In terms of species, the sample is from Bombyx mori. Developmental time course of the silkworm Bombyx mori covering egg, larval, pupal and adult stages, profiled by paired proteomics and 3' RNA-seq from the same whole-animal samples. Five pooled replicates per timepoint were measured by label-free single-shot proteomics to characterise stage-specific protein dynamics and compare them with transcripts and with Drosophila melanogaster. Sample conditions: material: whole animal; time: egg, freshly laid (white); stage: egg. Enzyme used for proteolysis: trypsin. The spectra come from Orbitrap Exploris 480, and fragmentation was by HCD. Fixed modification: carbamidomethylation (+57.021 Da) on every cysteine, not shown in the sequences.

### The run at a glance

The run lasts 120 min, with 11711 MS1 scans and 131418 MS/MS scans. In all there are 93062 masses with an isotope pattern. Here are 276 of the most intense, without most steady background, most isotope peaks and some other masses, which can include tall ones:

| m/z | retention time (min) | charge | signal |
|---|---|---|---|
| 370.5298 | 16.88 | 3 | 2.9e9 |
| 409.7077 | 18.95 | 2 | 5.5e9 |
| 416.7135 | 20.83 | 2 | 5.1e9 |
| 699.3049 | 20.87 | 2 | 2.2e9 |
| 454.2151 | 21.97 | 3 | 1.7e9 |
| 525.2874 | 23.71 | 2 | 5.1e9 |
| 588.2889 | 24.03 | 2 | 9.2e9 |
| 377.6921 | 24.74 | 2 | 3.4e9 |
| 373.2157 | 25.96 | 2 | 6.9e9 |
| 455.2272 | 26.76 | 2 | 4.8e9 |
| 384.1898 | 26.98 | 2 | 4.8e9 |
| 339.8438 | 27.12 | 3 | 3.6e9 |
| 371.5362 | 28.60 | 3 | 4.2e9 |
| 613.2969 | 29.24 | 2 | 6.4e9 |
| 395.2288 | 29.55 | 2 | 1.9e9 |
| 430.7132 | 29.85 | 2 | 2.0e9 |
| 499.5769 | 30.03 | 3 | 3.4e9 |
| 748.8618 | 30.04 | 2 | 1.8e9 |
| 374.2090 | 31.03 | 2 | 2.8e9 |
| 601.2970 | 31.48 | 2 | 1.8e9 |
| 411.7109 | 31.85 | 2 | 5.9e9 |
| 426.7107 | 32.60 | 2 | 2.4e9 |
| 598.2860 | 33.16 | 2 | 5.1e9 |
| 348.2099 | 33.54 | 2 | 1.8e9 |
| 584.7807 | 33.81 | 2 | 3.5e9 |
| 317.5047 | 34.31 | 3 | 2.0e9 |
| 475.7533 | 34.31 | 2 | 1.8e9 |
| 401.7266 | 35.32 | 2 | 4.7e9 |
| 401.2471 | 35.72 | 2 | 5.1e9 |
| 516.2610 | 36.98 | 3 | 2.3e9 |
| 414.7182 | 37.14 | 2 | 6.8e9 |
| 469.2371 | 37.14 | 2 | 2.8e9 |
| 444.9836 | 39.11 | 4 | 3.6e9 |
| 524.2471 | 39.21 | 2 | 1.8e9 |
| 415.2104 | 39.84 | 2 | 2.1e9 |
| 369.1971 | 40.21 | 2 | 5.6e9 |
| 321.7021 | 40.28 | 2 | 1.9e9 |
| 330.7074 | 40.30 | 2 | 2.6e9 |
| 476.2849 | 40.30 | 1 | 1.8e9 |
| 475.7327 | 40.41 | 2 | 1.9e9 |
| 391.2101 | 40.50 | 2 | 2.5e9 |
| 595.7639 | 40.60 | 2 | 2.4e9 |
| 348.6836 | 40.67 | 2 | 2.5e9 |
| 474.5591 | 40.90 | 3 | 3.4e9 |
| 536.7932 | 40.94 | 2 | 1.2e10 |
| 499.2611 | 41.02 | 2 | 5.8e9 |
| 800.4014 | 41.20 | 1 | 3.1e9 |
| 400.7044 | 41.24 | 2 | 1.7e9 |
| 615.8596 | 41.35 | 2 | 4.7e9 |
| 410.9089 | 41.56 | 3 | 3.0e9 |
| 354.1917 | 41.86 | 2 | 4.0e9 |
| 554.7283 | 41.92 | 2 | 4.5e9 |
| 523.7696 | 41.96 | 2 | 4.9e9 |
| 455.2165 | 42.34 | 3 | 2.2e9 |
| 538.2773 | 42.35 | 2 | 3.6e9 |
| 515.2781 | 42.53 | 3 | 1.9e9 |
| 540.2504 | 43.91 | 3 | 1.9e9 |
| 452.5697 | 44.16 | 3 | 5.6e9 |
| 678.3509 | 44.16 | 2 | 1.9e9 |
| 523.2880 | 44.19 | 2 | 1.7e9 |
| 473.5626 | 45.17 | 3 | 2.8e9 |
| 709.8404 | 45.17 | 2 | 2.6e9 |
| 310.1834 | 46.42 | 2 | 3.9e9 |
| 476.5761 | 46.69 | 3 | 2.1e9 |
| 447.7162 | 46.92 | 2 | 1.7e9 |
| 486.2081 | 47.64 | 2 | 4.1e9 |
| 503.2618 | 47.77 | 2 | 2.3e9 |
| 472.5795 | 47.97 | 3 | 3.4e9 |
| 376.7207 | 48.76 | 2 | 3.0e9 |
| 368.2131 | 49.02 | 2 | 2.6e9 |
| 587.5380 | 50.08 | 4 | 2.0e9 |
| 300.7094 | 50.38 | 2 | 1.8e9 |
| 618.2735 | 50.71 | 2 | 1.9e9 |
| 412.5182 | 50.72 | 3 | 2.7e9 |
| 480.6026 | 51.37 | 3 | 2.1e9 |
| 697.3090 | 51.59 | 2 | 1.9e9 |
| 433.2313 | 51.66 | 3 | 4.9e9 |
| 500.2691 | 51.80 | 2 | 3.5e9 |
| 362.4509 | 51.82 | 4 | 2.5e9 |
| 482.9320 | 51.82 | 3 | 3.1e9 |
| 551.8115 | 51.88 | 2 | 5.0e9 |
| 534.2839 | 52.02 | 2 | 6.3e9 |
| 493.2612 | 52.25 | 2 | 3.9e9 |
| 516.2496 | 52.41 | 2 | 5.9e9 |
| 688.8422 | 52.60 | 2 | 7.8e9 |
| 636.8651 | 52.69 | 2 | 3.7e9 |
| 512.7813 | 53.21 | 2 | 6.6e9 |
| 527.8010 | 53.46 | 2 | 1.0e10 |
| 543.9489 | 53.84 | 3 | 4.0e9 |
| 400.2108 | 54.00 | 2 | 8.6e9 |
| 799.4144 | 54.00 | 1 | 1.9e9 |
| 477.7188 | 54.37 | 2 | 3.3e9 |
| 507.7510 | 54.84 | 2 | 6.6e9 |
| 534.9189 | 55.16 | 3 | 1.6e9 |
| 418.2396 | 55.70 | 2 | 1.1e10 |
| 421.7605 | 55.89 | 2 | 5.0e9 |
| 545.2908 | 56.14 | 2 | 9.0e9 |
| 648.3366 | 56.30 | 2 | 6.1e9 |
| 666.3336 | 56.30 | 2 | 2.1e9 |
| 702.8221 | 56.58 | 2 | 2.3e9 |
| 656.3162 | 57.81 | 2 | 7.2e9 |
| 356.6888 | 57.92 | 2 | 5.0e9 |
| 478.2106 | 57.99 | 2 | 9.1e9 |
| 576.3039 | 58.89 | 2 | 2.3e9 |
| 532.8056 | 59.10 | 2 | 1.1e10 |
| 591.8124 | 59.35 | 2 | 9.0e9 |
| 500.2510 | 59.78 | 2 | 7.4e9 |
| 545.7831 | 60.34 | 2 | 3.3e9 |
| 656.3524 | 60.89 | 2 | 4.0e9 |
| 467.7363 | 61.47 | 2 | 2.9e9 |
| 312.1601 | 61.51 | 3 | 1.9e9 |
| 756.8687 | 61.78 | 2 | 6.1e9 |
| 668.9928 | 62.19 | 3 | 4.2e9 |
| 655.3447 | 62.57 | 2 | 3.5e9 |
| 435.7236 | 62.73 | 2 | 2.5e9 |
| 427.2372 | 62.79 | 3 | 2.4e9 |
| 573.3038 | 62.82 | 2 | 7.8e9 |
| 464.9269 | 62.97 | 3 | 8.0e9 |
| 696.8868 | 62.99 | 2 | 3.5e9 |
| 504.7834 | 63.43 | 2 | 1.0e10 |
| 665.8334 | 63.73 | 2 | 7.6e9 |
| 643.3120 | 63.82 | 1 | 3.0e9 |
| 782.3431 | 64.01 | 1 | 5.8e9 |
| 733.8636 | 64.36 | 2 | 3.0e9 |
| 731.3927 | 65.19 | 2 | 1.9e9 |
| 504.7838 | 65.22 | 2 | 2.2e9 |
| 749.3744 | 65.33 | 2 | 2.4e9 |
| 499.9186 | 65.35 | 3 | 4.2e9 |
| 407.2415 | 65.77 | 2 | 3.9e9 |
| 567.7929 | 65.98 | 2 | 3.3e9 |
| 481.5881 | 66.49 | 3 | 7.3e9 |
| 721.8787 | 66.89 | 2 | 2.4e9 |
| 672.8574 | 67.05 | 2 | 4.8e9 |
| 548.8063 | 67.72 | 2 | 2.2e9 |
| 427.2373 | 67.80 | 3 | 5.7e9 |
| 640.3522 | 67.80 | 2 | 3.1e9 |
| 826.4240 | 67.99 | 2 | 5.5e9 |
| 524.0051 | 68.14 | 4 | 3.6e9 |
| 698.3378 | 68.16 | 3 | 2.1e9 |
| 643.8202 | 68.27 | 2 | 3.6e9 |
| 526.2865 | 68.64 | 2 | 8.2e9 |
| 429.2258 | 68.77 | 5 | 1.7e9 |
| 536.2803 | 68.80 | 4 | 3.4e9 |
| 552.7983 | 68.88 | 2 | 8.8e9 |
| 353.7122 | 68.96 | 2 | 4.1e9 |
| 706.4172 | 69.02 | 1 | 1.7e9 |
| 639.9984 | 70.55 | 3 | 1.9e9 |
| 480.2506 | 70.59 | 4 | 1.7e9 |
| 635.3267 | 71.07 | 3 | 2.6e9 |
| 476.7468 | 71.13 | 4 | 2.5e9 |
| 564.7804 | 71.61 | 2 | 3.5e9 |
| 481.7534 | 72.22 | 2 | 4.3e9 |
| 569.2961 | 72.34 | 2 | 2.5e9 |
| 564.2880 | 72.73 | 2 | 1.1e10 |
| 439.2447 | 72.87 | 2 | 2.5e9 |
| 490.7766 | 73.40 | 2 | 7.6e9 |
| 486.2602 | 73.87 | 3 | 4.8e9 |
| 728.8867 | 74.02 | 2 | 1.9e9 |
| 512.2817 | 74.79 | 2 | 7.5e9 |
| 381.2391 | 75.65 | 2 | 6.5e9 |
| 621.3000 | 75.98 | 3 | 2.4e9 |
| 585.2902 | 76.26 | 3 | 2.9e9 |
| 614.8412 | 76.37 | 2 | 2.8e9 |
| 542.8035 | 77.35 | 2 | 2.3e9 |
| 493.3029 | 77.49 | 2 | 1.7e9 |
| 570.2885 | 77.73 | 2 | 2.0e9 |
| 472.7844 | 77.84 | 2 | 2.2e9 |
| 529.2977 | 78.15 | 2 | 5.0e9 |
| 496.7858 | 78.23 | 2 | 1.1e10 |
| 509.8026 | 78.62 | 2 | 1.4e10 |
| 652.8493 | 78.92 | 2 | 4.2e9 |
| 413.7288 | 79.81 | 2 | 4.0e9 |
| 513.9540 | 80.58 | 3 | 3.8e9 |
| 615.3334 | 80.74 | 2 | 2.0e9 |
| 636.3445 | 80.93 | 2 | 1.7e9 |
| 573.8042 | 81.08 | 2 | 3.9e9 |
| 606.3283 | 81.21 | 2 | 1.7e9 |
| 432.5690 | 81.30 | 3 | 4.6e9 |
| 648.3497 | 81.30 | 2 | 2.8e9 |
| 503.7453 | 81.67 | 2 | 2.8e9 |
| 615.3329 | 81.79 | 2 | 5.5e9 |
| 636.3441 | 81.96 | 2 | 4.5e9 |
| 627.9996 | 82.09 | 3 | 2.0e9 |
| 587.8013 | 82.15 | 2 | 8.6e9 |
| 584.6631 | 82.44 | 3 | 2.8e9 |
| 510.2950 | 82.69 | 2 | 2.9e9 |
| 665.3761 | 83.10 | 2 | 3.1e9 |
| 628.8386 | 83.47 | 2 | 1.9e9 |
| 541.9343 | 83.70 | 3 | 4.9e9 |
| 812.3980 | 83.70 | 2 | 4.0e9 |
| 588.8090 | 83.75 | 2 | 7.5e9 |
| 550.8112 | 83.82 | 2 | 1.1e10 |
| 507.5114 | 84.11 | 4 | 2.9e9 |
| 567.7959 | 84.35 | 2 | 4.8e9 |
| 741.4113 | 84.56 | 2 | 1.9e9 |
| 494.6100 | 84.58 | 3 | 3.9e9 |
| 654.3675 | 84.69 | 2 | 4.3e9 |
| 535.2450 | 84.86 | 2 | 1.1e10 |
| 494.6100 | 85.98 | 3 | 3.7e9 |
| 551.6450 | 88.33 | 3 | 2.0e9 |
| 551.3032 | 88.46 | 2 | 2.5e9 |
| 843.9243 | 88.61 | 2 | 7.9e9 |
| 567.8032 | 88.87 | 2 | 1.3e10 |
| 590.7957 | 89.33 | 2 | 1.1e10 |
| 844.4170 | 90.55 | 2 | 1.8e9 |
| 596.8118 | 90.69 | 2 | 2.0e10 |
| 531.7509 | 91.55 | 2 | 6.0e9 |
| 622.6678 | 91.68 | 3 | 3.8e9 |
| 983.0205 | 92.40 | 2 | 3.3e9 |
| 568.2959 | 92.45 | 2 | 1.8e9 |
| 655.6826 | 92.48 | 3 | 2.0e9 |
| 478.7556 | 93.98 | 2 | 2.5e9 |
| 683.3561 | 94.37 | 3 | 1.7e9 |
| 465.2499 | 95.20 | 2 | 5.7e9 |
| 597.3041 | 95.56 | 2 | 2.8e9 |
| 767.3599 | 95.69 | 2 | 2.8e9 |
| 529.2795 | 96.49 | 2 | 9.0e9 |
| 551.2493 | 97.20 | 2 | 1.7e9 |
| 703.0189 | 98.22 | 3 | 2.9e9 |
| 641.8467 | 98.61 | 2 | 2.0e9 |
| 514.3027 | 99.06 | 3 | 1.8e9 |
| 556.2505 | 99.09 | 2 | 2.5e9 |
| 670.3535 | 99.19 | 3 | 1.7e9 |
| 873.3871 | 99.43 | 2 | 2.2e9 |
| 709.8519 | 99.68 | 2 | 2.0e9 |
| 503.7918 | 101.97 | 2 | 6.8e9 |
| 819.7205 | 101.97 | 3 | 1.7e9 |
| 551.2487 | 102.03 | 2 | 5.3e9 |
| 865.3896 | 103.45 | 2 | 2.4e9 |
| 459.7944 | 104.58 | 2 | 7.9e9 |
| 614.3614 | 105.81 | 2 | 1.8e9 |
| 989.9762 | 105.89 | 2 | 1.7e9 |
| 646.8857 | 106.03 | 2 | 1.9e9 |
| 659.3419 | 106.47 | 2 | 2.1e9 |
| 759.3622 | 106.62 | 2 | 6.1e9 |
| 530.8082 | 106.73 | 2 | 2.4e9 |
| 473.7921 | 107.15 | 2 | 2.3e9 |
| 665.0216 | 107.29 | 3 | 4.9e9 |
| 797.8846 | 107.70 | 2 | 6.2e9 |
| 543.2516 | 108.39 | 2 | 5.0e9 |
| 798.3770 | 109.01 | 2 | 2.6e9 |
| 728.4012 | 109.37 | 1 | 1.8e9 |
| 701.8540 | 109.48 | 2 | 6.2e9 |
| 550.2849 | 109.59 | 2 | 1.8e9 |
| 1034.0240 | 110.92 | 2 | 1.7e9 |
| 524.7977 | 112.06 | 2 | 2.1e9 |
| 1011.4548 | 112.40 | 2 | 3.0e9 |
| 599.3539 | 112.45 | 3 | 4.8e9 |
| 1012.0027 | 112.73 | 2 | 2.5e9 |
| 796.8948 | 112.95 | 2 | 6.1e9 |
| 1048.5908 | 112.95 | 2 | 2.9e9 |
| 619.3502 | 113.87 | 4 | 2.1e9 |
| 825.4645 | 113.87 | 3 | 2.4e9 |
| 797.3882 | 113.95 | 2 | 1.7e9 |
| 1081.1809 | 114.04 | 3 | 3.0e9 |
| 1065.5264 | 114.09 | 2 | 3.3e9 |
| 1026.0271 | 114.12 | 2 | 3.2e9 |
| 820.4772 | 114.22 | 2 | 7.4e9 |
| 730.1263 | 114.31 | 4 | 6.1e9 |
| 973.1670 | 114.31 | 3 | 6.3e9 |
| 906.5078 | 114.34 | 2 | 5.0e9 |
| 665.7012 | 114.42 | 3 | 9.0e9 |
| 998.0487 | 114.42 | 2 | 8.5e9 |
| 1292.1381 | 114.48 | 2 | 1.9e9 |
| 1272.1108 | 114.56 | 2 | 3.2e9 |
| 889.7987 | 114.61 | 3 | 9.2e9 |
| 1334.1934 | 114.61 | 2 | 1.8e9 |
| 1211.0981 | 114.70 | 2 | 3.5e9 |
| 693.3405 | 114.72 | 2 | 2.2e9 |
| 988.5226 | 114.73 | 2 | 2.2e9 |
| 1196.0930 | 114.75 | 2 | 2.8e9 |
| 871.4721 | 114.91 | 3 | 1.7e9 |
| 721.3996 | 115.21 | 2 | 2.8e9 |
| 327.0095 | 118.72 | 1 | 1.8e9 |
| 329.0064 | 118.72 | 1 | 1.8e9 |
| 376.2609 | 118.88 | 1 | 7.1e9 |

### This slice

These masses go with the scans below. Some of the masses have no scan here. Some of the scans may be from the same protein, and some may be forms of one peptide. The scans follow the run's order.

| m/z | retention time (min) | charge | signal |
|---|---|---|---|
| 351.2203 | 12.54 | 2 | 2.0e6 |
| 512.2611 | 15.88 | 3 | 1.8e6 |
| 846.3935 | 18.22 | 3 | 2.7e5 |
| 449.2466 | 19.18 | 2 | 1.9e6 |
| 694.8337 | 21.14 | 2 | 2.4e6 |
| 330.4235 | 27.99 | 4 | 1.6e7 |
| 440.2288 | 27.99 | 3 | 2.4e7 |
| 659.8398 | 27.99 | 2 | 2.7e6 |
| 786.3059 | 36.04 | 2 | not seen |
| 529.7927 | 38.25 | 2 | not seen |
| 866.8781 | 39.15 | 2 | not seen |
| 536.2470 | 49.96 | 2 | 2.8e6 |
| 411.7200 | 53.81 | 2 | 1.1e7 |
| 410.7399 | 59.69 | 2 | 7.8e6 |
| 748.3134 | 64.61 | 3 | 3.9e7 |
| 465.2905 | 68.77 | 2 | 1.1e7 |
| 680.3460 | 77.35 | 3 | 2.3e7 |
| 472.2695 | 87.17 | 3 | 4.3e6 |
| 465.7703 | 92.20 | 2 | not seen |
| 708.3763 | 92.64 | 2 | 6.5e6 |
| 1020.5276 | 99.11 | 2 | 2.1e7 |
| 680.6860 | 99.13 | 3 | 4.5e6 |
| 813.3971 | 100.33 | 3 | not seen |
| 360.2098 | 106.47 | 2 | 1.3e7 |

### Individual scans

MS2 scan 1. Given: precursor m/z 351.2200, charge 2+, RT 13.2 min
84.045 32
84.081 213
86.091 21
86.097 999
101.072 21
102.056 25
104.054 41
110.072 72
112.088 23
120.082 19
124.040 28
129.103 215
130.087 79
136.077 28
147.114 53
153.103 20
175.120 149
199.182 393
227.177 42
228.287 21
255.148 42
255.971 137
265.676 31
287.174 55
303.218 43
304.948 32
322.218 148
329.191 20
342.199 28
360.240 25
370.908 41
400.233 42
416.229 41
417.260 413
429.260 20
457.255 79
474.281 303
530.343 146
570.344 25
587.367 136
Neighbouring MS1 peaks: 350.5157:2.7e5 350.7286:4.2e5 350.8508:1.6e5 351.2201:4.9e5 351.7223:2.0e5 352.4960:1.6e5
Interpreted peaks: none made
Leading candidate: no confident match

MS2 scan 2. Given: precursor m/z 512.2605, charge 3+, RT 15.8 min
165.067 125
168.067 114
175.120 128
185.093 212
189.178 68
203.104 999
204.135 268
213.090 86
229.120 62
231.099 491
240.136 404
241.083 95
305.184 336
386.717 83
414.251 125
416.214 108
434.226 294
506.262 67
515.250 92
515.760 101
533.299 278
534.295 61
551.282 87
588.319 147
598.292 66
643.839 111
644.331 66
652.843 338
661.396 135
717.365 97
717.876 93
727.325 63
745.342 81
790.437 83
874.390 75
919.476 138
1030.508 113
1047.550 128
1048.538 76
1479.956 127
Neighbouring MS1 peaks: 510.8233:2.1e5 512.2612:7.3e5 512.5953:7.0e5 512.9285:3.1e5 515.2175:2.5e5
Interpreted peaks: 204.135 (y(2)+) | 305.184 (y(3)+) | 434.226 (y(4)+) | 533.299 (y(5)+) | 661.396 (y(6)+) | 790.437 (y(7)+) | 919.476 (y(8)+) | 1047.550 (y(9)+) | 588.319 (y(10)++) | 652.843 (y(11)++) | 717.365 (y(12)++) | 231.099 (b(2)+) | 745.342 (b(6)+) | 874.390 (b(7)+) | 551.282 (b(9)++) | 416.214 (y(4)-H2O+) | 386.717 (y(7)-H2O++) | 1030.508 (y(9)-NH3+) | 515.760 (y(9)-NH3++) | 643.839 (y(11)-H2O++) | 644.331 (y(11)-NH3++) | 213.090 (b(2)-H2O+) | 598.292 (b(5)-H2O+) | 727.325 (b(6)-H2O+) | 203.104 (a(2)+) | 506.262 (parent-H2O+++) | 229.120 (internal VE) | 515.250 (internal EEKQ)
Leading candidate: TEEKQEEKVETGK
Estimated confidence: 0.99
Protein: RRM domain-containing protein (A0A8R1WIA4)

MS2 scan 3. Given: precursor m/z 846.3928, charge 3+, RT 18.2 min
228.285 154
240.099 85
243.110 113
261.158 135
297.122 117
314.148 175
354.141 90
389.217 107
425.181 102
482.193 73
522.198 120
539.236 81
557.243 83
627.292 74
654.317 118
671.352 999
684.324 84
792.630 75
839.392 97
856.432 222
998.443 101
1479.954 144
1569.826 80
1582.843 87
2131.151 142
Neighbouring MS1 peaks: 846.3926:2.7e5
Interpreted peaks: none made
Leading candidate: none found

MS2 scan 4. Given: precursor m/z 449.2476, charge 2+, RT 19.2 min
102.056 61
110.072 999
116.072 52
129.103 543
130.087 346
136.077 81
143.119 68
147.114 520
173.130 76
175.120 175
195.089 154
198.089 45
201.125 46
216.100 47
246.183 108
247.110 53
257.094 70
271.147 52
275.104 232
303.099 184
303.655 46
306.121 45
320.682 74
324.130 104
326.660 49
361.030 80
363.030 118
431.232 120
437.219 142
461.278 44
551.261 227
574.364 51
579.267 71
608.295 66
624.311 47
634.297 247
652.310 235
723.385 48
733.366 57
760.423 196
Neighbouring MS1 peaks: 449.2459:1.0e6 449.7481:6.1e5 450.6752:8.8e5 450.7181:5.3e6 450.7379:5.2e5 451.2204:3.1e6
Interpreted peaks: 147.114 (y(1)+) | 246.183 (y(2)+) | 461.278 (y(4)+) | 574.364 (y(5)+) | 760.423 (y(7)+) | 195.089 (b(2)+) | 324.130 (b(3)+) | 437.219 (b(4)+) | 551.261 (b(5)+) | 652.310 (b(6)+) | 326.660 (b(6)++) | 129.103 (y(1)-H2O+) | 130.087 (y(1)-NH3+) | 306.121 (b(3)-H2O+) | 634.297 (b(6)-H2O+) | 733.366 (b(7)-H2O+) | 624.311 (a(6)+) | 173.130 (internal TV-CO) | 198.089 (internal NT-H2O) | 201.125 (internal TV) | 216.100 (internal NT) | 102.056 (Imm-E) | 110.072 (Imm-H)
Leading candidate: HGEINTVK
Estimated confidence: 0.99
Protein: RRM domain-containing protein (A0A8R1WIA4)

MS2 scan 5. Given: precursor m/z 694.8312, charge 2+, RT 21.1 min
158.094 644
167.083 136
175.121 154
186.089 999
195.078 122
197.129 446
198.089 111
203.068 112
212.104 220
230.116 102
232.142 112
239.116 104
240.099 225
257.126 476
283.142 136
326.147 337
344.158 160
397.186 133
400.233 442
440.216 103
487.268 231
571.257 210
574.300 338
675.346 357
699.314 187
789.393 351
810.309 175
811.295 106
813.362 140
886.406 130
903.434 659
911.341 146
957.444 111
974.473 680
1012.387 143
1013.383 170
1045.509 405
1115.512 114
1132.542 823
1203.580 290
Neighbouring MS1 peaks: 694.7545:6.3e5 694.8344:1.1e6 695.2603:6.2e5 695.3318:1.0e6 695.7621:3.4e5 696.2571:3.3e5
Interpreted peaks: 175.121 (y(1)+) | 232.142 (y(2)+) | 400.233 (y(4)+) | 487.268 (y(5)+) | 574.300 (y(6)+) | 675.346 (y(7)+) | 789.393 (y(8)+) | 903.434 (y(9)+) | 974.473 (y(10)+) | 1045.509 (y(11)+) | 1132.542 (y(12)+) | 1203.580 (y(13)+) | 186.089 (b(2)+) | 257.126 (b(3)+) | 344.158 (b(4)+) | 886.406 (y(9)-NH3+) | 957.444 (y(10)-NH3+) | 1115.512 (y(12)-NH3+) | 239.116 (b(3)-H2O+) | 240.099 (b(3)-NH3+) | 326.147 (b(4)-H2O+) | 397.186 (b(5)-H2O+) | 158.094 (a(2)+) | 212.104 (internal AAS-H2O) | 230.116 (internal AAS)
Leading candidate: NAASAANNTSSPAGR
Estimated confidence: 0.99
Protein: RRM domain-containing protein (A0A8R1WIA4)

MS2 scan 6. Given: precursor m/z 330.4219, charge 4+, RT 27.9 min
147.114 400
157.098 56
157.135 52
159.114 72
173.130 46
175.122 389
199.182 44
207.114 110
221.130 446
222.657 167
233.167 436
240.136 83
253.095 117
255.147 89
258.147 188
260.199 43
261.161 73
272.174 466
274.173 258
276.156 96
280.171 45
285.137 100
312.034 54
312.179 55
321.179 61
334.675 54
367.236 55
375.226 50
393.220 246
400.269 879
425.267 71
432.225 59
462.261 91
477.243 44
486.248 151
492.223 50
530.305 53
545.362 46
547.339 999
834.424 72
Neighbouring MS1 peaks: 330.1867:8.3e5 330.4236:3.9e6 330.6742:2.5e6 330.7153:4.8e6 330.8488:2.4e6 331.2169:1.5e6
Interpreted peaks: 147.114 (y(1)+) | 276.156 (y(2)+) | 375.226 (y(3)+) | 462.261 (y(4)+) | 834.424 (y(7)+) | 486.248 (y(8)++) | 258.147 (y(2)-H2O+) | 477.243 (y(8)-H2O++) | 173.130 (a(2)+)
Leading candidate: VTFHDKESVEK
Estimated confidence: 0.99
Protein: RRM domain-containing protein (A0A8R1WIA4)

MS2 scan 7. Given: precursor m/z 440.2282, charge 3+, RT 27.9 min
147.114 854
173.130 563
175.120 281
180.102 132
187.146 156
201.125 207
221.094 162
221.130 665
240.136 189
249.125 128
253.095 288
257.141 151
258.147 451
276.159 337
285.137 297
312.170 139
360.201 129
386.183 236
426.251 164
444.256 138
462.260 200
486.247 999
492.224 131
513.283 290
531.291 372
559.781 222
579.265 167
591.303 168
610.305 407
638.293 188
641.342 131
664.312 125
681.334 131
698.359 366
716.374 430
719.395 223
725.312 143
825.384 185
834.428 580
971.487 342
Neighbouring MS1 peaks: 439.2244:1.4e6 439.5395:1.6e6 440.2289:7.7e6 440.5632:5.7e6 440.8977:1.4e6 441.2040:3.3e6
Same neutral mass as scan 6, at another charge and at about the same time. The peaks in common include scan 6's y(1)+, y(2)+, y(4)+, y(7)+ and y(8)++.
Interpreted peaks: 147.114 (y(1)+) | 276.159 (y(2)+) | 462.260 (y(4)+) | 591.303 (y(5)+) | 719.395 (y(6)+) | 360.201 (y(6)++) | 834.428 (y(7)+) | 971.487 (y(8)+) | 486.247 (y(8)++) | 559.781 (y(9)++) | 610.305 (y(10)++) | 201.125 (b(2)+) | 258.147 (y(2)-H2O+) | 173.130 (a(2)+) | 221.130 (internal TF-CO) | 249.125 (internal TF) | 253.095 (internal HD) | 257.141 (internal FH-CO) | 285.137 (internal FH) | 386.183 (internal TFH)
Leading candidate: VTFHDKESVEK
Estimated confidence: 0.99
Protein: RRM domain-containing protein (A0A8R1WIA4)

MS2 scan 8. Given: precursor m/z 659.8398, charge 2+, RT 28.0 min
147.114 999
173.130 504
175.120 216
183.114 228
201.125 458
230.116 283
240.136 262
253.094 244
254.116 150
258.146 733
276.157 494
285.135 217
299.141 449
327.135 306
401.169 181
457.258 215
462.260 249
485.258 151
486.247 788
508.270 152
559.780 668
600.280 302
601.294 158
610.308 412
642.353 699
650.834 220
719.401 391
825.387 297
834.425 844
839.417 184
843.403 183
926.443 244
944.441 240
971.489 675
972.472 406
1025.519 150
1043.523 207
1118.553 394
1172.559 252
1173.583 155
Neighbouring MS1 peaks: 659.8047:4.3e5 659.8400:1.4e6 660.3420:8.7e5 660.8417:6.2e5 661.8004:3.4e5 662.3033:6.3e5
Same neutral mass as scan 7, at another charge and at about the same time. The peaks in common include scan 7's y(2)+, y(4)+, y(6)+, y(7)+, y(8)+, y(8)++, y(9)++ and y(10)++.
Interpreted peaks: 147.114 (y(1)+) | 276.157 (y(2)+) | 462.260 (y(4)+) | 719.401 (y(6)+) | 834.425 (y(7)+) | 971.489 (y(8)+) | 486.247 (y(8)++) | 1118.553 (y(9)+) | 559.780 (y(9)++) | 610.308 (y(10)++) | 201.125 (b(2)+) | 485.258 (b(4)+) | 600.280 (b(5)+) | 1043.523 (b(9)+) | 1172.559 (b(10)+) | 258.146 (y(2)-H2O+) | 601.294 (y(10)-H2O++) | 183.114 (b(2)-H2O+) | 839.417 (b(7)-H2O+) | 926.443 (b(8)-H2O+) | 1025.519 (b(9)-H2O+) | 173.130 (a(2)+) | 457.258 (a(4)+) | 650.834 (parent-H2O++) | 253.094 (internal HD) | 285.135 (internal FH)
Leading candidate: VTFHDKESVEK
Estimated confidence: 0.99
Protein: RRM domain-containing protein (A0A8R1WIA4)

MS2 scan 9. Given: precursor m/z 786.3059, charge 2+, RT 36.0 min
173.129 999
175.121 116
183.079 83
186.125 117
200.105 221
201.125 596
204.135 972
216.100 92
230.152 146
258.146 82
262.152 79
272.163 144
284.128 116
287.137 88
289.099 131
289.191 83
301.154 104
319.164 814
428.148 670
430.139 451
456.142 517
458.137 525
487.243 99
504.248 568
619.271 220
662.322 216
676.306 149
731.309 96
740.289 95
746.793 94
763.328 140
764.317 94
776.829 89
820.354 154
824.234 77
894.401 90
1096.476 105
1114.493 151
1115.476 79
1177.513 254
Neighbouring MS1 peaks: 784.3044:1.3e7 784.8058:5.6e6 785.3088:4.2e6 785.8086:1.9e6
Interpreted peaks: none made
Leading candidate: unknown

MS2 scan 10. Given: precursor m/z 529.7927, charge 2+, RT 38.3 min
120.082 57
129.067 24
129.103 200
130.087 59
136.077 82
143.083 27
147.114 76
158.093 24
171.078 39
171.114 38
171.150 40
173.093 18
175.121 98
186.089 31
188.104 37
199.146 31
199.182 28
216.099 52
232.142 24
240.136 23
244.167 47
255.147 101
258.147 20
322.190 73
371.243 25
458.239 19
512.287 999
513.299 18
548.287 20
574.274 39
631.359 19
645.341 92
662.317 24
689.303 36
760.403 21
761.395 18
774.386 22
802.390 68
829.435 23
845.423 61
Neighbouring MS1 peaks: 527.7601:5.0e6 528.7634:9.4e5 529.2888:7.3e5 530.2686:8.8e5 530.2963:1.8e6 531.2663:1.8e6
Interpreted peaks: none made
Leading candidate: no reliable match

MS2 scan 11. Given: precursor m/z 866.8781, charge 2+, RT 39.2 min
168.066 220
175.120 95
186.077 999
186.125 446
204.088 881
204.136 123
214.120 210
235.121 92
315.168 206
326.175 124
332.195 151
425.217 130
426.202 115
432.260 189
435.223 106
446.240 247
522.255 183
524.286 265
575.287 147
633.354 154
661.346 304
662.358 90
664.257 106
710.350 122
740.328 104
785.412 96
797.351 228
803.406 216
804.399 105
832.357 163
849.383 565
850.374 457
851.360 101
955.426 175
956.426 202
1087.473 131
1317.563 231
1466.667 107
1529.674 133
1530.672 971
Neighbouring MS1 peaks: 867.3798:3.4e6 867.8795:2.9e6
Interpreted peaks: none made
Leading candidate: not identified

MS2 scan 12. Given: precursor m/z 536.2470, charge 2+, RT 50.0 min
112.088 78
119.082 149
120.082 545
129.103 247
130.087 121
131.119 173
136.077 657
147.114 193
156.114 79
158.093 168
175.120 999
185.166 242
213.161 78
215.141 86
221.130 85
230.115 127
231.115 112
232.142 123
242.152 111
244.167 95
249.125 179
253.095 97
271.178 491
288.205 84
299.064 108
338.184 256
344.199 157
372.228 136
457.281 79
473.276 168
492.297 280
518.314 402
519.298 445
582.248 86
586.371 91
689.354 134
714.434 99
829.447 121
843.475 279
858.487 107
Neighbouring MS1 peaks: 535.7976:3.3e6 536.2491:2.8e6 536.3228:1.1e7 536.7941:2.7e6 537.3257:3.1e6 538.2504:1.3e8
Interpreted peaks: none made
Leading candidate: unknown

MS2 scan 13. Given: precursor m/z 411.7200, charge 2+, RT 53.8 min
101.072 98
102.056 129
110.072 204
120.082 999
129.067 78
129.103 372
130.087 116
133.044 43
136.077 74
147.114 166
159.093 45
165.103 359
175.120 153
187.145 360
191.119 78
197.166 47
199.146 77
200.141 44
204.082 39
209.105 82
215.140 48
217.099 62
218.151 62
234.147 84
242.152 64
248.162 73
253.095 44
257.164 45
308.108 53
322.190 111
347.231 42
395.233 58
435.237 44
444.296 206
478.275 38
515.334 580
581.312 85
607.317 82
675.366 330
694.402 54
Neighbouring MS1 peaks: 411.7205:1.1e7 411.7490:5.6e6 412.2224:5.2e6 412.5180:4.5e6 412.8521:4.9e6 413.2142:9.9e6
Interpreted peaks: 175.120 (y(1)+) | 444.296 (y(4)+) | 515.334 (y(5)+) | 675.366 (y(6)+) | 308.108 (b(2)+) | 257.164 (y(2)-NH3+) | 101.072 (internal AG-CO) | 129.067 (internal AG) | 242.152 (internal AGL) | 120.082 (Imm-F) | 133.044 (Imm-C(cam))
Leading candidate: FCAGLVR
Estimated confidence: 0.98
Protein: Peptidase S1 domain-containing protein (A0A8R2LW95)

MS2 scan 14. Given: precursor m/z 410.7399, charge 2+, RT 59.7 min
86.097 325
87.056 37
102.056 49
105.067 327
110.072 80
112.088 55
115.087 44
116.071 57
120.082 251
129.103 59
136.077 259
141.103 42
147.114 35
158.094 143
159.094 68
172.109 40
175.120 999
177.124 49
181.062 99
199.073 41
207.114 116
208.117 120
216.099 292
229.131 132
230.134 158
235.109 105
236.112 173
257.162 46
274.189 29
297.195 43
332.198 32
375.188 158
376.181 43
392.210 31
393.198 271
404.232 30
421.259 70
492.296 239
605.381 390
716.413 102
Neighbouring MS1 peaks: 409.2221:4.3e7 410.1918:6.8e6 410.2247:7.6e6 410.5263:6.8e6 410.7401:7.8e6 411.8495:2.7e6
Interpreted peaks: 175.120 (y(1)+) | 274.189 (y(2)+) | 421.259 (y(3)+) | 492.296 (y(4)+) | 605.381 (y(5)+) | 216.099 (b(2)+) | 158.094 (y(1)-NH3+) | 257.162 (y(2)-NH3+) | 404.232 (y(3)-NH3+) | 716.413 (y(6)-NH3+) | 199.073 (b(2)-NH3+) | 332.198 (internal LAF) | 86.097 (Imm-L/I) | 112.088 (Imm-R-NH3) | 120.082 (Imm-F)
Leading candidate: SQLAFVR
Estimated confidence: 0.99
Protein: Fibronectin type-III domain-containing protein (A0A8R2AMD7)

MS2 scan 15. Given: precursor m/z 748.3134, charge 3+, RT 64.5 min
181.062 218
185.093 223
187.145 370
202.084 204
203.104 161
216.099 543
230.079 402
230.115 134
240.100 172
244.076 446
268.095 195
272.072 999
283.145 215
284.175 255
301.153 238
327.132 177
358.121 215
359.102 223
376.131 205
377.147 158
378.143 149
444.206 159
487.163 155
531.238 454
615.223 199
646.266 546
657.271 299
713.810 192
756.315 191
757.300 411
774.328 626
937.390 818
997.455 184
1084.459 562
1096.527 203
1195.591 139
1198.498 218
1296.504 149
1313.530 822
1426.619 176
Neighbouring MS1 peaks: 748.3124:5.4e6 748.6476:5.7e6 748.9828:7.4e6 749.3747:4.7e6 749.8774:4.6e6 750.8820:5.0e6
Interpreted peaks: none made
Leading candidate: no reliable match

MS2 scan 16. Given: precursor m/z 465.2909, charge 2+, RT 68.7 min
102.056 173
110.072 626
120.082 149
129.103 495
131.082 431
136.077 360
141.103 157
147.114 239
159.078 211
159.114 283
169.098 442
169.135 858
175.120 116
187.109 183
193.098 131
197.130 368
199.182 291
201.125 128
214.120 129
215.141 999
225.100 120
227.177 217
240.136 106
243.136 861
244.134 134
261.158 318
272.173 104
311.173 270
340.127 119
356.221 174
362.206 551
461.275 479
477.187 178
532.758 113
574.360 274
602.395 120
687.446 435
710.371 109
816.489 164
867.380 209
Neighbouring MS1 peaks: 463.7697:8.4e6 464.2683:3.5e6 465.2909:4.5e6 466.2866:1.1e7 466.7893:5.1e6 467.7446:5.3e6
Interpreted peaks: 147.114 (y(1)+) | 261.158 (y(2)+) | 362.206 (y(3)+) | 461.275 (y(4)+) | 574.360 (y(5)+) | 687.446 (y(6)+) | 816.489 (y(7)+) | 243.136 (b(2)+) | 356.221 (b(3)+) | 129.103 (y(1)-H2O+) | 244.134 (y(2)-NH3+) | 215.141 (a(2)+) | 102.056 (Imm-E)
Leading candidate: LELIVTNK
Estimated confidence: 0.99
Protein: Peptidase S1 domain-containing protein (A0A8R2LW95)

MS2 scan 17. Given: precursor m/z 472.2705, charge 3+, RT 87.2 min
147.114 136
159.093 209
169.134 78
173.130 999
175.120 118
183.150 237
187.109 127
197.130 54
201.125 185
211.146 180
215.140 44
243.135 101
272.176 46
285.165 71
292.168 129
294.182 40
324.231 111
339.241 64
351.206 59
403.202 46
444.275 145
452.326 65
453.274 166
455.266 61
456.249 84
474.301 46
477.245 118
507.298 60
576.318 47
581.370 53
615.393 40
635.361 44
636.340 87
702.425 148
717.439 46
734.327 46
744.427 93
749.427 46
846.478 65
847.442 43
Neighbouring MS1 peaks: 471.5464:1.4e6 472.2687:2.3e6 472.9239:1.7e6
Interpreted peaks: 147.114 (y(1)+) | 294.182 (y(2)+) | 351.206 (y(3)+) | 507.298 (y(5)+) | 636.340 (y(6)+) | 749.427 (y(7)+) | 846.478 (y(8)+) | 285.165 (b(5)++)
Leading candidate: RPFAPPLEGVGFK
Estimated confidence: 0.90
Protein: Juvenile hormone epoxide hydrolase (JHEH, Q6U6J0)

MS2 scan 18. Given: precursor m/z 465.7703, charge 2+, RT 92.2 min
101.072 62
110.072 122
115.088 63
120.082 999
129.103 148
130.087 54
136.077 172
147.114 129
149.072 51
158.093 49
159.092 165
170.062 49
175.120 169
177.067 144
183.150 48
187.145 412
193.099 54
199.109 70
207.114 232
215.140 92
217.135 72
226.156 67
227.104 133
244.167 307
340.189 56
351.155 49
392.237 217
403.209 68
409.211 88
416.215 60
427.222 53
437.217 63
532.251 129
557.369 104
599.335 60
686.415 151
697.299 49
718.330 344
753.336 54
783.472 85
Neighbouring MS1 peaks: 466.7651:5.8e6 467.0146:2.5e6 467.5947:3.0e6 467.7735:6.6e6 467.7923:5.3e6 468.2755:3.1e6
Interpreted peaks: 147.114 (y(1)+) | 244.167 (y(2)+) | 557.369 (y(5)+) | 686.415 (y(6)+) | 783.472 (y(7)+) | 392.237 (y(7)++) | 129.103 (y(1)-H2O+) | 130.087 (y(1)-NH3+) | 226.156 (y(2)-H2O+) | 217.135 (a(2)+) | 340.189 (internal PEL) | 427.222 (internal PELS) | 120.082 (Imm-F)
Leading candidate: FPELSLPK
Estimated confidence: 0.99
Protein: MICOS complex subunit (A0A8R2AKI0)

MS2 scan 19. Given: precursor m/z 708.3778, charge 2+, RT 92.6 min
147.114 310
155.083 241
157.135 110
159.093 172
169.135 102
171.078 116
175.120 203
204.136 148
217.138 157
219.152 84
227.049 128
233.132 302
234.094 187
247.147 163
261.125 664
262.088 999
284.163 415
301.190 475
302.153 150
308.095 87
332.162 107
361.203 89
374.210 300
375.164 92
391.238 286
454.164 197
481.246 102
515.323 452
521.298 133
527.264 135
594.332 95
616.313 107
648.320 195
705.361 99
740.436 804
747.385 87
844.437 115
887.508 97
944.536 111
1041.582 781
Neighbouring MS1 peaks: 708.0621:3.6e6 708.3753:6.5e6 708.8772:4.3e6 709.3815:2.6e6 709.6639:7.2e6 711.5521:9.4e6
Interpreted peaks: 147.114 (y(1)+) | 515.323 (y(5)+) | 740.436 (y(8)+) | 887.508 (y(9)+) | 944.536 (y(10)+) | 1041.582 (y(11)+) | 521.298 (y(11)++) | 262.088 (b(2)+) | 234.094 (a(2)+) | 155.083 (internal PG) | 302.153 (internal PGF) | 481.246 (internal PGAPSA) | 527.264 (internal PGFPGA)
Leading candidate: TCLPGFPGAPSAIK
Estimated confidence: 0.99
Protein: Fibronectin type-III domain-containing protein (A0A8R2AMD7)

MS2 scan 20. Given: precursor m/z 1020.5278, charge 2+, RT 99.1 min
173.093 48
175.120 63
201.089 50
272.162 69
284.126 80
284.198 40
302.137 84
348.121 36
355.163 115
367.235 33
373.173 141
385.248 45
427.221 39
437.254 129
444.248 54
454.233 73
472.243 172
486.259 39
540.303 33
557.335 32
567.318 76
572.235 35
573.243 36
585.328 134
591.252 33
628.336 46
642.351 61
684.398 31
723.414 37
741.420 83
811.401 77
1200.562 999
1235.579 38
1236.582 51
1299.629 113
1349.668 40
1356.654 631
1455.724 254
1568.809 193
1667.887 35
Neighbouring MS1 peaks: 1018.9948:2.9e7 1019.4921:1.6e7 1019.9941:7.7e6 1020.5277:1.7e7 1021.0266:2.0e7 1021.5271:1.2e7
Interpreted peaks: 175.120 (y(1)+) | 437.254 (y(3)+) | 811.401 (y(7)+) | 1200.562 (y(10)+) | 1299.629 (y(11)+) | 1356.654 (y(12)+) | 1455.724 (y(13)+) | 1568.809 (y(14)+) | 1667.887 (y(15)+) | 201.089 (b(2)+) | 302.137 (b(3)+) | 373.173 (b(4)+) | 472.243 (b(5)+) | 585.328 (b(6)+) | 684.398 (b(7)+) | 741.420 (b(8)+) | 284.126 (b(3)-H2O+) | 355.163 (b(4)-H2O+) | 454.233 (b(5)-H2O+) | 567.318 (b(6)-H2O+) | 723.414 (b(8)-H2O+) | 173.093 (a(2)+) | 444.248 (a(5)+) | 557.335 (a(6)+) | 272.162 (internal TAV) | 284.198 (internal AVL) | 385.248 (internal TAVL)
Leading candidate: AETAVLVGVPYEASTDYVR
Estimated confidence: 0.99
Protein: RRM domain-containing protein (A0A8R1WIA4)

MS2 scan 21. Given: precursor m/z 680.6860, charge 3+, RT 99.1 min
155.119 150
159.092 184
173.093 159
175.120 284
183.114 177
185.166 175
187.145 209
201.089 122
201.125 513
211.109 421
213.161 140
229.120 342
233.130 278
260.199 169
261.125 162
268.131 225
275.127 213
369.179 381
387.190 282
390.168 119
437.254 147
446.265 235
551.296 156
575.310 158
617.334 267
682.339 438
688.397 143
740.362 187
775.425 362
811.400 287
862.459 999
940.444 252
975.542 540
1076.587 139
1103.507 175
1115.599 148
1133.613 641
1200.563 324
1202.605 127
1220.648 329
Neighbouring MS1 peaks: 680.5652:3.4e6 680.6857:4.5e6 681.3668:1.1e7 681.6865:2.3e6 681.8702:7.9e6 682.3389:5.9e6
Same neutral mass as scan 20, at another charge and at about the same time. The peaks in common include that scan's b(2)+, y(1)+, y(3)+, y(7)+ and y(10)+.
Interpreted peaks: 175.120 (y(1)+) | 437.254 (y(3)+) | 740.362 (y(6)+) | 811.400 (y(7)+) | 940.444 (y(8)+) | 1103.507 (y(9)+) | 1200.563 (y(10)+) | 201.089 (b(2)+) | 268.131 (y(4)-NH3++) | 173.093 (a(2)+) | 390.168 (internal PYE)
Leading candidate: AETAVLVGVPYEASTDYVR
Estimated confidence: 0.90
Protein: RRM domain-containing protein (A0A8R1WIA4)

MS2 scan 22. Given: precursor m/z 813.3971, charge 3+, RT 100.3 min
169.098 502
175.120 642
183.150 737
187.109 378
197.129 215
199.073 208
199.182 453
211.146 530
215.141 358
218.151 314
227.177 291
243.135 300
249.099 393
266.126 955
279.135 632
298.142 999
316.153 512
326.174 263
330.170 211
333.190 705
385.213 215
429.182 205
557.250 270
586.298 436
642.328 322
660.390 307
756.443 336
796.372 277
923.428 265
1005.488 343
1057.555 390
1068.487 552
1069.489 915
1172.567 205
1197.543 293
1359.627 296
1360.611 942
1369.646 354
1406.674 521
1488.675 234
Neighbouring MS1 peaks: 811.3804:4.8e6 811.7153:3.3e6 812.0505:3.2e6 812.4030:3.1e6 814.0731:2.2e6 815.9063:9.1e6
Interpreted peaks: 218.151 (y(2)+) | 1172.567 (y(10)+) | 1406.674 (y(12)+) | 1005.488 (y(17)++) | 187.109 (b(2)+) | 316.153 (b(3)+) | 330.170 (y(3)-NH3+) | 169.098 (b(2)-H2O+) | 298.142 (b(3)-H2O+)
Leading candidate: VSELPLYETPHADYAEYLEAK
Estimated confidence: 0.90
Protein: MICOS complex subunit (A0A8R2AKI0)

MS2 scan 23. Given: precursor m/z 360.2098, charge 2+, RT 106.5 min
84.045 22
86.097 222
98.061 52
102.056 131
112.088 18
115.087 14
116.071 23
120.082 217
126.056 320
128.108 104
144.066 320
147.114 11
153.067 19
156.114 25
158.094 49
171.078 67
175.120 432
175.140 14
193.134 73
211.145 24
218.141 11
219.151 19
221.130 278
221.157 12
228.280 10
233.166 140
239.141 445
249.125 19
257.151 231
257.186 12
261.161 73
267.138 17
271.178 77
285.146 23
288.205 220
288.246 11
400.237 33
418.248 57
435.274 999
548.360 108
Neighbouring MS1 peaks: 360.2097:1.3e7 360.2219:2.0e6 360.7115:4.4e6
Interpreted peaks: none made
Leading candidate: unidentified

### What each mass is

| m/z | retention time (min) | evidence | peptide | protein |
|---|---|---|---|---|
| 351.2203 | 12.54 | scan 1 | unassigned | - |
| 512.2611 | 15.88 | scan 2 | TEEKQEEKVETGK | RRM domain-containing protein (A0A8R1WIA4) |
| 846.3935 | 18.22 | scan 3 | unassigned | - |
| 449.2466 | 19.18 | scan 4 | HGEINTVK | RRM domain-containing protein (A0A8R1WIA4) |
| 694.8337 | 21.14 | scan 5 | NAASAANNTSSPAGR | RRM domain-containing protein (A0A8R1WIA4) |
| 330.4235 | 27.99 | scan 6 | VTFHDKESVEK | RRM domain-containing protein (A0A8R1WIA4) |
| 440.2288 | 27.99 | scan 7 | VTFHDKESVEK | RRM domain-containing protein (A0A8R1WIA4) |
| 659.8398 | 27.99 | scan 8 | VTFHDKESVEK | RRM domain-containing protein (A0A8R1WIA4) |
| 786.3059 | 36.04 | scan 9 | unassigned | - |
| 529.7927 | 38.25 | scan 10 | unassigned | - |
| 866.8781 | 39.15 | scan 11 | unassigned | - |
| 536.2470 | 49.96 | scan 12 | unassigned | - |
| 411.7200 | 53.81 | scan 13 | FCAGLVR | Peptidase S1 domain-containing protein (A0A8R2LW95) |
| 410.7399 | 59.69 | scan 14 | SQLAFVR | Fibronectin type-III domain-containing protein (A0A8R2AMD7) |
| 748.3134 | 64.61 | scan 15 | unassigned | - |
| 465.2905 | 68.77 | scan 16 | LELIVTNK | Peptidase S1 domain-containing protein (A0A8R2LW95) |
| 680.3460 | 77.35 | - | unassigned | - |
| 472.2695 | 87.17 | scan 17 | RPFAPPLEGVGFK | JHEH |
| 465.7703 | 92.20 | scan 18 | FPELSLPK | MICOS complex subunit (A0A8R2AKI0) |
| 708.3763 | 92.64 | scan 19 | TCLPGFPGAPSAIK | Fibronectin type-III domain-containing protein (A0A8R2AMD7) |
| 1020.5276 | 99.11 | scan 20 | AETAVLVGVPYEASTDYVR | RRM domain-containing protein (A0A8R1WIA4) |
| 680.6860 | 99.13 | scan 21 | AETAVLVGVPYEASTDYVR | RRM domain-containing protein (A0A8R1WIA4) |
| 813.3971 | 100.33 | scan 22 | VSELPLYETPHADYAEYLEAK | MICOS complex subunit (A0A8R2AKI0) |
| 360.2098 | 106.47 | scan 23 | unassigned | - |

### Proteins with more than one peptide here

- Scans 2, 4, 5, 6, 7, 8, 20 and 21: 5 peptides of RRM domain-containing protein (A0A8R1WIA4). These scans cover residues 77-89, 114-121, 172-190, 215-225 and 272-286 of its 359 residues.
- Scans 13 and 16: 2 peptides of Peptidase S1 domain-containing protein (A0A8R2LW95). These scans cover residues 184-191 and 210-216 of its 271 residues.
- Scans 14 and 19: 2 peptides of Fibronectin type-III domain-containing protein (A0A8R2AMD7). These scans cover residues 473-486 and 529-535 of its 615 residues.
- Scans 18 and 22: 2 peptides of MICOS complex subunit (A0A8R2AKI0). These scans cover residues 41-61 and 205-212 of its 250 residues.